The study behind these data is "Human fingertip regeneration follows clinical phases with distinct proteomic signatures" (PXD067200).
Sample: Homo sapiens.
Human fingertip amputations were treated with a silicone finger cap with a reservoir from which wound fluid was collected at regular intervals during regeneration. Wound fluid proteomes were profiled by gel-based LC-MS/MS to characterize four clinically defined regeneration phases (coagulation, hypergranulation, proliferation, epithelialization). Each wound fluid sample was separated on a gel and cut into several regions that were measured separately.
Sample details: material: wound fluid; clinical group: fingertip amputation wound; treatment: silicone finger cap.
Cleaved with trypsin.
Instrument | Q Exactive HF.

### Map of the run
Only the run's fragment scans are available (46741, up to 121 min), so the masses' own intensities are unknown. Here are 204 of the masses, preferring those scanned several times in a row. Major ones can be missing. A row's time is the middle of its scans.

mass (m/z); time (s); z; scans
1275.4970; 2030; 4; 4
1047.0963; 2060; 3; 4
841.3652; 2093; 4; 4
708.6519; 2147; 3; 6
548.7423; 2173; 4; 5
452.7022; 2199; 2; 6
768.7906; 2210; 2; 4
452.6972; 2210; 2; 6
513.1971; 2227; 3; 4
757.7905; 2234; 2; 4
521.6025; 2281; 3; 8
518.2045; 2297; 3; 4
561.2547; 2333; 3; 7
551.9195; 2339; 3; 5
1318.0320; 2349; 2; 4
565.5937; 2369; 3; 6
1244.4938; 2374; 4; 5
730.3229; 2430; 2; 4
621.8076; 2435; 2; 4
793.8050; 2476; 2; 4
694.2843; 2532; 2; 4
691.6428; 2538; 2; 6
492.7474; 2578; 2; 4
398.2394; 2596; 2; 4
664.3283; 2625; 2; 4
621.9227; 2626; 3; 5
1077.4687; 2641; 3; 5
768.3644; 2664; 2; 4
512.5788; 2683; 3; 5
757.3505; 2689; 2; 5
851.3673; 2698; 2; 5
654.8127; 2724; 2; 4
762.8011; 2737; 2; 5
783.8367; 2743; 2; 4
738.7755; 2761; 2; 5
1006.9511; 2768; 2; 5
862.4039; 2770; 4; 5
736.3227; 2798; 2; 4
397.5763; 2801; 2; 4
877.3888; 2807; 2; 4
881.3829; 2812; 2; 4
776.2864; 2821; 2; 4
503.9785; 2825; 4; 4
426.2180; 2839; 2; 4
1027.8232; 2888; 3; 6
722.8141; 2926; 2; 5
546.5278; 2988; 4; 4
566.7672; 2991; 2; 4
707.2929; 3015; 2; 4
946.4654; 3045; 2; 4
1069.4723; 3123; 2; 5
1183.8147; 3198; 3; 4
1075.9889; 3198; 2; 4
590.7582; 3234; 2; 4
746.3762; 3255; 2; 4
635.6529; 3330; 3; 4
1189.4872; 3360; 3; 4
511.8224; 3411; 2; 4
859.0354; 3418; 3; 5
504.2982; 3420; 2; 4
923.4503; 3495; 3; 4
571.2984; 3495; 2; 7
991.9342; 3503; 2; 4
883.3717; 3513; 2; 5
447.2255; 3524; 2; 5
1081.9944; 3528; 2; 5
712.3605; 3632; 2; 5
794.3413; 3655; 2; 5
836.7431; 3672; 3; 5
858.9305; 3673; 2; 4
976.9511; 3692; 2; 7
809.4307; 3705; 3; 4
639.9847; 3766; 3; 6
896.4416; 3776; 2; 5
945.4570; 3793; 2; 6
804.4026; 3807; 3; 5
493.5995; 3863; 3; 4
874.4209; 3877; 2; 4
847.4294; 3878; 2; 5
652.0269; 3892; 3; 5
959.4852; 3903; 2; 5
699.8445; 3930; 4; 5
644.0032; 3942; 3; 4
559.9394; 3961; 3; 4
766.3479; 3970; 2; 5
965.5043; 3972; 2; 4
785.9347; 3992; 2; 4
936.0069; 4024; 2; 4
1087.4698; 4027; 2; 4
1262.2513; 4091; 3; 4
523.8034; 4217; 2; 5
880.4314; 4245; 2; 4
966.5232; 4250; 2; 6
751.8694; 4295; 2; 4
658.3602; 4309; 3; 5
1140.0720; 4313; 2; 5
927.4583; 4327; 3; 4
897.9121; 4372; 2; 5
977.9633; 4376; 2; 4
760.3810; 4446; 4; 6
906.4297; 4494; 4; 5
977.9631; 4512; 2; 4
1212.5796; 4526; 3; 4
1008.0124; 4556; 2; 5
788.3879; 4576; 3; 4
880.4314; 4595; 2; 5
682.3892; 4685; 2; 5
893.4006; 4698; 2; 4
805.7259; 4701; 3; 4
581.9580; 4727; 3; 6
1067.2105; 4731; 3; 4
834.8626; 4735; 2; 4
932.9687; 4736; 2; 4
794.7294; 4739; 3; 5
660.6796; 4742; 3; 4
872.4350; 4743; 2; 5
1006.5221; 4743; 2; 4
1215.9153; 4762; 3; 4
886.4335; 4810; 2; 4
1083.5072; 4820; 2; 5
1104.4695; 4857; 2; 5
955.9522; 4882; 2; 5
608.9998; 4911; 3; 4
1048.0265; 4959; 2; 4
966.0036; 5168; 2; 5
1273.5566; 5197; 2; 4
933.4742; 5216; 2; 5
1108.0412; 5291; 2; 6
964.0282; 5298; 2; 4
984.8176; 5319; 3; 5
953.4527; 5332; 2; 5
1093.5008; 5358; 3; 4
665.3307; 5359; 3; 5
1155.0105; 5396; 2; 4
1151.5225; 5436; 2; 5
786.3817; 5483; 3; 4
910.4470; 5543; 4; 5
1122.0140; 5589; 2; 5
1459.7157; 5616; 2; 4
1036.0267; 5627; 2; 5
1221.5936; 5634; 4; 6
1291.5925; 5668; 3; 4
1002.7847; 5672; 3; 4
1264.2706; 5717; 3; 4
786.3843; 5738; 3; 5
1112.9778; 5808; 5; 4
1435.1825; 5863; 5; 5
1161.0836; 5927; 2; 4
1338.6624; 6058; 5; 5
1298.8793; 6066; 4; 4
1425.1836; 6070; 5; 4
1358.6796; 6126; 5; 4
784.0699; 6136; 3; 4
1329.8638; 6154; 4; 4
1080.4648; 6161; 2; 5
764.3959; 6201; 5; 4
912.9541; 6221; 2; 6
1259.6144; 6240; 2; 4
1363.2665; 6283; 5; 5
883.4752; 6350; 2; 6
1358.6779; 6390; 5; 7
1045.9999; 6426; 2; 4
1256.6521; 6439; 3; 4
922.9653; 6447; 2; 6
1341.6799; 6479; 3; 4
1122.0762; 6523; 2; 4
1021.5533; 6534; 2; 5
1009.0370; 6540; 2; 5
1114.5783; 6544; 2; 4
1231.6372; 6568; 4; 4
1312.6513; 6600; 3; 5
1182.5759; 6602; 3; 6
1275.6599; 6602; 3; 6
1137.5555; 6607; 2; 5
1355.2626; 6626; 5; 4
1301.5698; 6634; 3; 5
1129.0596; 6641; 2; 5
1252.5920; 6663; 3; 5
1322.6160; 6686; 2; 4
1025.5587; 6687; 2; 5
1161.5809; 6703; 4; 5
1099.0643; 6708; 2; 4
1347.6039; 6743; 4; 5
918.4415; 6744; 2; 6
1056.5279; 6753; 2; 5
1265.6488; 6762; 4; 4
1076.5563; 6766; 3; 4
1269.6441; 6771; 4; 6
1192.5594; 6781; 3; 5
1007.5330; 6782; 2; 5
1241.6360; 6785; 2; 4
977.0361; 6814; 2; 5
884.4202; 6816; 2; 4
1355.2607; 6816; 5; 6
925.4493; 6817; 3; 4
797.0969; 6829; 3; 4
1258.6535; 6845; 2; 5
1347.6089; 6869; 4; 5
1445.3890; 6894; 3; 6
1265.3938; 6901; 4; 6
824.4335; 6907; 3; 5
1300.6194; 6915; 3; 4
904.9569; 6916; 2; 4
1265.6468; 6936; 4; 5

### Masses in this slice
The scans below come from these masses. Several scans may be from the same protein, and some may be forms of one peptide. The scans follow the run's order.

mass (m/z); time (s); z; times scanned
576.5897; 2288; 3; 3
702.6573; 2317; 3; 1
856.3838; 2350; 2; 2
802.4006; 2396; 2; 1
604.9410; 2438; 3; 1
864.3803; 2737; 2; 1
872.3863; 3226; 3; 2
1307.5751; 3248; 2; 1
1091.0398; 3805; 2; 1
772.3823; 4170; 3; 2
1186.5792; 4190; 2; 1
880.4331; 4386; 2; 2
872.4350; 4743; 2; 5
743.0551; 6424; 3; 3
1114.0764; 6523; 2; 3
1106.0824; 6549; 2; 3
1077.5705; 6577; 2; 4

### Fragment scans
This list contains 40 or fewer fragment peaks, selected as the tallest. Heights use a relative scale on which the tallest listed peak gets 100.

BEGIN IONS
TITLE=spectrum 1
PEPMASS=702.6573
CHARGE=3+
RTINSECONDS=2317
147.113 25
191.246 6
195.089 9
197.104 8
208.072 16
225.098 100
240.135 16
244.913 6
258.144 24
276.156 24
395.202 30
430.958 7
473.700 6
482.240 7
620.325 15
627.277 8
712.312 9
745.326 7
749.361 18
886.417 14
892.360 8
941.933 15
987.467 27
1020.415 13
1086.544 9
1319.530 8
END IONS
Matched peaks: 225.10 b2; 987.47 y9; 147.11 y1; 276.16 y2; 258.14 y2-H2O; 749.36 y7; 620.33 y6; 886.42 y8; 1020.42 b8; 1086.54 y10; 892.36 b7; 197.10 a2; 482.24 b4
Likeliest peptide: SHR[+14.0157]SYSC[+57.0215]QVTHEGSTVEK, probability 85%

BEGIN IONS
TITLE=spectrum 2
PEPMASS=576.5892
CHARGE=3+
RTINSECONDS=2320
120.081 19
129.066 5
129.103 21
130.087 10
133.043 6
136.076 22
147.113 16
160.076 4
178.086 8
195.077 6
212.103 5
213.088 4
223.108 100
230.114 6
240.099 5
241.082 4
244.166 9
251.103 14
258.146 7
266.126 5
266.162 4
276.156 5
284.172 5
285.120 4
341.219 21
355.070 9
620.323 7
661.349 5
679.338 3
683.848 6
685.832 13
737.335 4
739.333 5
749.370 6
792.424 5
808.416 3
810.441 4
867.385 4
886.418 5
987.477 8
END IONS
Matched peaks: -
Likeliest peptide: unassigned

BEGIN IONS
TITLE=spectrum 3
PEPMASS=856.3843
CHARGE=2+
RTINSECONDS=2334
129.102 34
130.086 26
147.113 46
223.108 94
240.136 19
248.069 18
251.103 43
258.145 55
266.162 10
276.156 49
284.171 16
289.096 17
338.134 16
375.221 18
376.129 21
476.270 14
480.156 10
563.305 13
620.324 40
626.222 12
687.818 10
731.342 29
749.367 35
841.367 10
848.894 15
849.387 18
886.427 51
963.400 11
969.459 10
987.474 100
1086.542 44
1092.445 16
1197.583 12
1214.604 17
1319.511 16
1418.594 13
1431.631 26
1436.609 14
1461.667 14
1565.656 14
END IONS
Relative to scan 1, this peptide measures about 394.20 Da lighter. The peaks in common include scan 1's y1, y2, y6, y7, y8, y9 and y10. Moved by the same mass: scan 1's b8 to 626.22 (b5 here).
Matched peaks: 987.47 y9; 223.11 a2; 258.15 y2-H2O; 886.43 y8; 276.16 y2; 147.11 y1; 1086.54 y10; 251.10 b2; 620.32 y6; 749.37 y7; 129.10 y1-H2O; 731.34 y13++; 130.09 y1-NH3; 376.13 SC[+57.0215]Q internal; 375.22 y3; 248.07 SC[+57.0215] internal; 289.10 C[+57.0215]Q internal; 1214.60 y11; 1092.45 b9; 338.13 b3; 1436.61 b13; 476.27 y4; 1565.66 b14; 1461.67 y13; 563.31 y5; 1418.59 b13-H2O; 1197.58 y11-NH3; 626.22 b5; 963.40 b8; 480.16 b4-H2O; 687.82 y12++; 969.46 y9-H2O
Likeliest peptide: SYSC[+57.0215]QVTHEGSTVEK, probability 99%

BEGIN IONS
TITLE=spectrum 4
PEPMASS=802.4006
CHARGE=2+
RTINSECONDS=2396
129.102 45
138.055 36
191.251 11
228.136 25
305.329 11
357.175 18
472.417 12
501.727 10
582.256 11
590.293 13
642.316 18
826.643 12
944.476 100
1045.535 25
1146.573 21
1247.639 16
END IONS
Matched peaks: 944.48 y8; 129.10 y1-H2O; 228.14 b3; 1045.54 y9; 1146.57 y10; 642.32 b7-H2O; 357.18 b4; 1247.64 y11; 590.29 y5
Likeliest peptide: AGVETTTPSK[+42.0106]QSNNK, probability 35%

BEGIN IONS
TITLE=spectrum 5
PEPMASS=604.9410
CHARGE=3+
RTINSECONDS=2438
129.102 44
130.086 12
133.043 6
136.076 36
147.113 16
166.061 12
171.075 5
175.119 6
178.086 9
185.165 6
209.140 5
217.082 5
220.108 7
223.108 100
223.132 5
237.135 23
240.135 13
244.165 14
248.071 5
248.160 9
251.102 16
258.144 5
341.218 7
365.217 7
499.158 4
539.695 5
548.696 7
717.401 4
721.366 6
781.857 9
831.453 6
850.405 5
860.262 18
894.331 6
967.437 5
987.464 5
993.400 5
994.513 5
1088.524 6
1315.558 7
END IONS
Against scan 3, the neutral mass is about 101.05 Da heavier. The peaks in common include scan 3's b2. Shifted by that mass: that scan's y1 to 248.16 (y2 here), y6 to 721.37 (y7 here), y7 to 850.41 (y8 here), y8 to 987.46 (y9 here), y9 to 1088.52 (y10 here).
Matched peaks: 223.11 a2; 136.08 imm. Y; 251.10 b2; 248.16 y2; 781.86 y14++; 1088.52 y10; 133.04 imm. C(cam); 721.37 y7; 850.41 y8; 987.46 y9
Likeliest peptide: SYSC[+57.0215]QVTHEGSTVEKT, probability 90%

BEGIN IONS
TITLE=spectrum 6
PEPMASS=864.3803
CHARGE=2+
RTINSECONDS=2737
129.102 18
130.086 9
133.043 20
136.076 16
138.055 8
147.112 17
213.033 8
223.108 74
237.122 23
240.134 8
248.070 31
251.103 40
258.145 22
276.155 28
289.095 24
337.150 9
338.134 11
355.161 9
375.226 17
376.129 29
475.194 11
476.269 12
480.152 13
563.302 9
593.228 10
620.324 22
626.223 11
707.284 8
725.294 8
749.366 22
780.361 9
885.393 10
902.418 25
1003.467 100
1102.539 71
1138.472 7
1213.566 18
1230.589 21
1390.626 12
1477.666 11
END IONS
Against scan 3, the neutral mass is about 15.99 Da heavier. Shared peaks include that scan's b5, y1, y2, y3, y4, y5, y6 and y7. Shifted by that mass: that scan's y8 to 902.42, y9 to 1003.47, y10 to 1102.54, y11 to 1230.59, y13 to 1477.67.
Matched peaks: 1003.47 y9; 223.11 a2; 1102.54 y10; 251.10 b2; 248.07 SC[+57.0215] internal; 376.13 SC[+57.0215]Q internal; 276.16 y2; 902.42 y8; 289.10 C[+57.0215]Q internal; 258.15 y2-H2O; 749.37 y7; 620.32 y6; 1230.59 y11; 133.04 imm. C(cam); 1213.57 y11-NH3; 129.10 y1-H2O; 147.11 y1; 375.23 y3; 136.08 imm. Y; 480.15 b4-H2O; 476.27 y4; 1390.63 y12; 338.13 b3; 1477.67 y13; 626.22 b5; 475.19 SC[+57.0215]QV internal; 885.39 y8-NH3; 563.30 y5; 130.09 y1-NH3; 725.29 b6; 707.28 b6-H2O
Likeliest peptide: SYSC[+57.0215]QVTH[+15.9949]EGSTVEK, probability 90%

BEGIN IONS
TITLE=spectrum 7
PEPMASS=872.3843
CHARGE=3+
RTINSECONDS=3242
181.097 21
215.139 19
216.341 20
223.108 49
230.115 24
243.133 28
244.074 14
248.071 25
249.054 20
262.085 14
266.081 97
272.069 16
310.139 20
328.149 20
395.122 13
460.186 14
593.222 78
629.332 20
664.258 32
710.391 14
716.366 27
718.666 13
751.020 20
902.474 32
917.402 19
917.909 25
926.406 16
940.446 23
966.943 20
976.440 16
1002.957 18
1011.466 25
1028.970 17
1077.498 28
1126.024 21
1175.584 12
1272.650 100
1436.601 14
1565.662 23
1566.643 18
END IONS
Matched peaks: 266.08 y2; 593.22 y5; 223.11 a2; 664.26 y6; 917.91 b16-H2O++; 248.07 y2-H2O; 1565.66 b14; 310.14 a3; 328.15 PTE internal; 1002.96 b18-H2O++; 976.44 b17++; 1436.60 b13; 395.12 y3
Likeliest peptide: SYSC[+57.0215]QVTHEGSTVEK[+58.0055]TVAPTEC[+57.0215]S, probability 35%

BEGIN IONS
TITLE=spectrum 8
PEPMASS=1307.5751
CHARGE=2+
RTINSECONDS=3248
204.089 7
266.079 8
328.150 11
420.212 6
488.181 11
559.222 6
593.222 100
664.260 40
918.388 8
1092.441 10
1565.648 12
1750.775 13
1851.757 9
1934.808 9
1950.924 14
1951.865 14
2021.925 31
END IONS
Matched peaks: 593.22 y5; 664.26 y6; 2021.93 b18; 1750.78 b15; 1565.65 b14; 488.18 PTEC[+57.0215] internal; 328.15 PTE internal; 1092.44 b9; 266.08 y2
Likeliest peptide: SYSC[+57.0215]QVTHEGSTVEK[+57.0215]TVAPTEC[+57.0215]S, probability 40%

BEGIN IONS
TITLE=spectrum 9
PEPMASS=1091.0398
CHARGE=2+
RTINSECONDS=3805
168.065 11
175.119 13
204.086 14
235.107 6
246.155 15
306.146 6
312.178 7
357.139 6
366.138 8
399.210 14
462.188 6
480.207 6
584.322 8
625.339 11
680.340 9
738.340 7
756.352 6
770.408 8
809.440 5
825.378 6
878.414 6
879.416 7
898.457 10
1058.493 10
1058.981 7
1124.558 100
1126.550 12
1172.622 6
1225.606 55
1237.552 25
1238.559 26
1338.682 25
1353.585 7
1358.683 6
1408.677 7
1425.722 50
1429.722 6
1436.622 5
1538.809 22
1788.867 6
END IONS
Matched peaks: 1124.56 y8; 1225.61 y9; 1425.72 y11; 1338.68 y10; 1538.81 y12; 399.21 y3; 175.12 y1; 898.46 y6; 770.41 y5; 584.32 y4; 738.34 b7-H2O; 312.18 y2; 1408.68 y11-NH3; 235.11 b2; 825.38 b8-H2O; 756.35 b7; 480.21 b5; 306.15 b3
Likeliest peptide: YAASSYLSLTPEQWK[+57.0215]SHR, probability 90%

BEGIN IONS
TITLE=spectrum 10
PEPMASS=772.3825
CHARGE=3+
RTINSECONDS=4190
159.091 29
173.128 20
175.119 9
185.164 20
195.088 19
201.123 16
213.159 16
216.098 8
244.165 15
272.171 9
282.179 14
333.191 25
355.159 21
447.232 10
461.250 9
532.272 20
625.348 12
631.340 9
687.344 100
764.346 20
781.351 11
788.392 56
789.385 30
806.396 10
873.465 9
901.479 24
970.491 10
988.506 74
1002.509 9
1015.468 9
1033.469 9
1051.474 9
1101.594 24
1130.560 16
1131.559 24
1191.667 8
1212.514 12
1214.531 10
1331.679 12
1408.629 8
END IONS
Matched peaks: 687.34 y5; 988.51 y8; 788.39 y6; 159.09 imm. W; 333.19 y2; 901.48 y7; 1101.59 y9; 355.16 PEQ internal; 173.13 LS-CO internal; 201.12 LS internal; 970.49 y8-H2O; 1214.53 b11; 1033.47 b10-H2O; 1051.47 b10; 461.25 y3; 216.10 b2
Likeliest peptide: QSNNKYAASSYLSLTPEQWK, probability 90%

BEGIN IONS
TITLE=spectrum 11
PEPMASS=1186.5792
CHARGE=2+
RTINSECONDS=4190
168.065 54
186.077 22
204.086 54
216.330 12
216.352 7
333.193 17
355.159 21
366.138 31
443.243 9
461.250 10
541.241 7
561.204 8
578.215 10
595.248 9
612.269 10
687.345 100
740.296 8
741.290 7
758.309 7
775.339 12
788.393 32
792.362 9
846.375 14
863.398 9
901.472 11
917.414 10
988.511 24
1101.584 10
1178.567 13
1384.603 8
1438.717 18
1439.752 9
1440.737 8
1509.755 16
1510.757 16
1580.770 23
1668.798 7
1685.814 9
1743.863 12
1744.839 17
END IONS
Relative to scan 10, this peptide measures about 57.02 Da heavier. Shared peaks include scan 10's y2, y3, y5, y6, y7, y8 and y9.
Matched peaks: 687.35 y5; 788.39 y6; 988.51 y8; 355.16 PEQ internal; 1438.72 y12; 333.19 y2; 1510.76 y13 13C; 1509.76 y13; 846.38 b7-NH3; 775.34 b6-NH3; 1743.86 y15; 901.47 y7; 461.25 y3; 1101.58 y9; 917.41 b8-NH3; 612.27 b5-NH3; 792.36 b6; 863.40 b7; 443.24 y3-H2O; 1685.81 b15; 541.24 PEQW internal; 1668.80 b15-NH3
Likeliest peptide: QSNNK[+57.0215]YAASSYLSLTPEQWK, probability 65%

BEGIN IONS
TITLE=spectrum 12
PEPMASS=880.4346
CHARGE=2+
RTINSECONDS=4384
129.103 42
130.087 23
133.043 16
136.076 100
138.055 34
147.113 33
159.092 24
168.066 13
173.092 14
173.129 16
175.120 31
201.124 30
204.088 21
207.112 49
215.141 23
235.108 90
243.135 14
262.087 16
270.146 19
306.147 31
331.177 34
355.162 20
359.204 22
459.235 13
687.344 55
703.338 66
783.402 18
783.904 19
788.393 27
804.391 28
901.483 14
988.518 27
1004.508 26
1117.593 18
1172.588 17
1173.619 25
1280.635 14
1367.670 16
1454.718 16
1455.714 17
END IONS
Compared with scan 9, this peptide measures about 421.21 Da lighter. Shared peaks include that scan's b2 and b3. Shifted by that mass: that scan's y8 to 703.34 (y5 here), y9 to 804.39 (y6 here), y11 to 1004.51 (y8 here), y12 to 1117.59 (y9 here).
Matched peaks: 136.08 imm. Y; 235.11 b2; 703.34 y5; 207.11 a2; 129.10 y1-H2O; 331.18 y2-H2O; 147.11 y1; 306.15 b3; 201.12 LS internal; 804.39 y6; 1004.51 y8; 159.09 imm. W; 130.09 y1-NH3; 215.14 LT internal; 355.16 PEQ internal; 1117.59 y9; 1455.71 y12 13C; 1454.72 y12; 173.13 LS-CO internal; 1367.67 y11; 459.24 y7++
Likeliest peptide: YAASSYLSLTPEQW[+15.9949]K, probability 65%; YAASSYLSLTP[+15.9949]EQWK, probability 5%
The peaks do not settle the modification site.

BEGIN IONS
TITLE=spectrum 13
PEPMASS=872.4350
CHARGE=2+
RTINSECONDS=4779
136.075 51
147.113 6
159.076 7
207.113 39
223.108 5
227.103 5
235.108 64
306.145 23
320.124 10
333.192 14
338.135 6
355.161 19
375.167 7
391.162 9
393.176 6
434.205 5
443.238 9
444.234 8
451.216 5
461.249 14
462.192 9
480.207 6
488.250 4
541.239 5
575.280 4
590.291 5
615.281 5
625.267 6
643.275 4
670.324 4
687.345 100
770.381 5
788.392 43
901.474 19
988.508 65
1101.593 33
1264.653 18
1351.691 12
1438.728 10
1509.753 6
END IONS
Relative to scan 9, this peptide measures about 437.21 Da lighter. Recurring here: scan 9's b2, b3 and b5. Shifted by that mass: that scan's y4 to 147.11 (y1 here), y5 to 333.19 (y2 here), y6 to 461.25 (y3 here), y8 to 687.35 (y5 here), y9 to 788.39 (y6 here).
Matched peaks: 687.35 y5; 988.51 y8; 235.11 b2; 136.08 imm. Y; 788.39 y6; 207.11 a2; 1101.59 y9; 306.15 b3; 355.16 PEQ internal; 901.47 y7; 1264.65 y10; 333.19 y2; 461.25 y3; 1351.69 y11; 320.12 SSY-H2O internal; 1438.73 y12; 443.24 y3-H2O; 462.19 b5-H2O; 375.17 b4-H2O; 159.08 AS internal; 147.11 y1; 338.14 SSY internal; 625.27 b6-H2O; 1509.75 y13; 480.21 b5; 393.18 b4; 541.24 PEQW internal; 770.38 y6-H2O; 590.29 y4; 451.22 SSYL internal; 227.10 PE internal; 670.32 y5-NH3; 643.28 b6
Likeliest peptide: YAASSYLSLTPEQWK, probability 99%

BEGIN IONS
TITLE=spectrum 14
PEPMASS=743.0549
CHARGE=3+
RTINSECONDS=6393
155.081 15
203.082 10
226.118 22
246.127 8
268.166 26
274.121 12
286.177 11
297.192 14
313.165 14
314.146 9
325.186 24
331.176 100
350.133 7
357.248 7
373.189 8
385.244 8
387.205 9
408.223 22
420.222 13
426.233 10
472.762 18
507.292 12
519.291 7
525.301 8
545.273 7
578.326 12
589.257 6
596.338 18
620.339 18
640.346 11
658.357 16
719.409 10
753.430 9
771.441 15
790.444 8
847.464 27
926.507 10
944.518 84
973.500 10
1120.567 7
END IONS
Matched peaks: 331.18 y2-H2O; 944.52 y9; 847.46 y8; 268.17 b3-H2O; 325.19 PGAV internal; 226.12 PGA internal; 620.34 y5; 472.76 y9++; 658.36 b6; 771.44 b7; 155.08 b2-H2O; 420.22 y3; 274.12 C[+57.0215]L internal; 640.35 b6-H2O; 286.18 b3; 973.50 b9; 719.41 y6; 926.51 y9-H2O; 426.23 PGAVT internal; 753.43 b7-H2O; 387.21 C[+57.0215]LI internal; 525.30 PGAVTV internal; 246.13 C[+57.0215]L-CO internal; 373.19 LVC[+57.0215] internal; 790.44 y7; 385.24 b4; 1120.57 b10; 545.27 b5; 519.29 y4; 350.13 SDF internal; 357.25 a4
Likeliest peptide: ATLVC[+57.0215]LISDFYPGAVTVAW[+15.9949]K, probability 75%

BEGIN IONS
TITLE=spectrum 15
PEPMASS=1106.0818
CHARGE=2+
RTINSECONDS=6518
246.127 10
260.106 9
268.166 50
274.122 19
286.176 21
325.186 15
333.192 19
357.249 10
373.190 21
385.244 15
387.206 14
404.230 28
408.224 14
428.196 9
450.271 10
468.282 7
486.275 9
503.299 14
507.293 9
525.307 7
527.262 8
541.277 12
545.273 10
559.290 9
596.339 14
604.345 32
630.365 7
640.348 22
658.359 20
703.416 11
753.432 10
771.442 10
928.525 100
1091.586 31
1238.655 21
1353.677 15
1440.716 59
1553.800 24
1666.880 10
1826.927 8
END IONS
Matched peaks: 928.53 y9; 1440.72 y13; 268.17 b3-H2O; 604.35 y5; 1091.59 y10; 404.23 y3; 1553.80 y14; 640.35 b6-H2O; 286.18 b3; 1238.66 y11; 373.19 LVC[+57.0215] internal; 658.36 b6; 333.19 y2; 274.12 C[+57.0215]L internal; 1353.68 y12; 385.24 b4; 325.19 PGAV internal; 503.30 y4; 387.21 y3-NH3; 703.42 y6; 771.44 b7; 246.13 C[+57.0215]L-CO internal; 545.27 b5; 753.43 b7-H2O; 1666.88 y15; 357.25 a4; 486.28 y4-NH3; 260.11 VC[+57.0215] internal; 527.26 b5-H2O; 1826.93 y16; 630.37 a6
Likeliest peptide: ATLVC[+57.0215]LISDFYPGAVTVAWK, probability 99%

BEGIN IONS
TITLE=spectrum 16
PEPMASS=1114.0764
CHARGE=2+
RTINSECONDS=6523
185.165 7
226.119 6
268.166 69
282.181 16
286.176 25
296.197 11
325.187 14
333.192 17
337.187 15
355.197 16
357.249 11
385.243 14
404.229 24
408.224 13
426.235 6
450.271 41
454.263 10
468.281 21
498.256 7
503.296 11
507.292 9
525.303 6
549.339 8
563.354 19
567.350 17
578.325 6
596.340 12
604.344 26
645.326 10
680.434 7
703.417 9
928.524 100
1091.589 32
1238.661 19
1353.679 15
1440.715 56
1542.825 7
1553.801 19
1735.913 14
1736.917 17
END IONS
Matched peaks: -
Likeliest peptide: unknown

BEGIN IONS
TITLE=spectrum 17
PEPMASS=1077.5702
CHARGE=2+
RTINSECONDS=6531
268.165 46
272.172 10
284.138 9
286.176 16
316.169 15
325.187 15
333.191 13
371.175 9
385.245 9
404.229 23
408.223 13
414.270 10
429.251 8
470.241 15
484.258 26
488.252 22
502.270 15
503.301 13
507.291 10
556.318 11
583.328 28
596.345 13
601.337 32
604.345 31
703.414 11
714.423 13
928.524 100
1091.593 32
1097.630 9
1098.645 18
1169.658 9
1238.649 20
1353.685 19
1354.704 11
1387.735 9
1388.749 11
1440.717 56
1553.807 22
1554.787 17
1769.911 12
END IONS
Relative to scan 15, this peptide measures about 57.02 Da lighter. Recurring here: that scan's y5, y6, y9, y10, y11, y12, y13 and y14. Moved by the same mass: that scan's b5 to 488.25, b6 to 601.34, b7 to 714.42.
Matched peaks: 928.52 y9; 1440.72 y13; 268.17 b3-H2O; 1091.59 y10; 601.34 b6; 604.35 y5; 583.33 b6-H2O; 404.23 y3; 488.25 b5; 1553.81 y14; 1238.65 y11; 1353.69 y12; 286.18 b3; 325.19 PGAV internal; 470.24 b5-H2O; 316.17 y2-NH3; 333.19 y2; 503.30 y4; 714.42 b7; 703.41 y6; 385.25 b4; 429.25 LVCL internal
Likeliest peptide: ATLVCLISDFYPGAVTVAWK, probability 99%

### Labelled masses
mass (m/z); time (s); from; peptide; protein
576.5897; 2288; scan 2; unknown; -
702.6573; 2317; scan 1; SHR[+14.0157]SYSC[+57.0215]QVTHEGSTVEK; IGLC2 (or a close relative)
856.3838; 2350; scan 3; SYSC[+57.0215]QVTHEGSTVEK; IGLC2 (or a close relative)
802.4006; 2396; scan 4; AGVETTTPSK[+42.0106]QSNNK (only a guess); IGLC2 (or a close relative), if the peptide is right
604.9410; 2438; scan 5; SYSC[+57.0215]QVTHEGSTVEKT; IGLC2 (or a close relative)
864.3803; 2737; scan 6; SYSC[+57.0215]QVTH[+15.9949]EGSTVEK; IGLC2 (or a close relative)
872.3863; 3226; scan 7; SYSC[+57.0215]QVTHEGSTVEK[+58.0055]TVAPTEC[+57.0215]S (only a guess); IGLC2 (or a close relative), if the peptide is right
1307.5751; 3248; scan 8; SYSC[+57.0215]QVTHEGSTVEK[+57.0215]TVAPTEC[+57.0215]S (only a guess); IGLC2 (or a close relative), if the peptide is right
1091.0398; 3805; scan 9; YAASSYLSLTPEQWK[+57.0215]SHR; IGLC2 (or a close relative)
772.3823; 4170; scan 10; QSNNKYAASSYLSLTPEQWK; IGLC2 (or a close relative)
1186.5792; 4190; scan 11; QSNNK[+57.0215]YAASSYLSLTPEQWK (uncertain); IGLC2 (or a close relative), if the peptide is right
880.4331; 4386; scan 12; YAASSYLSLTPEQW[+15.9949]K (uncertain); IGLC2 (or a close relative), if the peptide is right
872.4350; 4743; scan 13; YAASSYLSLTPEQWK; IGLC2 (or a close relative)
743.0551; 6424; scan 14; ATLVC[+57.0215]LISDFYPGAVTVAW[+15.9949]K (uncertain); IGLC2 (or a close relative), if the peptide is right
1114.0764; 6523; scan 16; unknown; -
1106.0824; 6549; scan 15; ATLVC[+57.0215]LISDFYPGAVTVAWK; IGLC2 (or a close relative)
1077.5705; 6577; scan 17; ATLVCLISDFYPGAVTVAWK; IGLC2 (or a close relative)

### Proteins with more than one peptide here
- Scans 1, 3, 5, 6, 9, 10, 13, 15 and 17: 7 peptides of Immunoglobulin lambda constant 2 (IGLC2, P0DOY2). These scans cover residues 24-43 and 61-99 of its 106 residues. Each could also come from a close relative. Scans 4, 7, 8, 11, 12 and 14 may belong here too.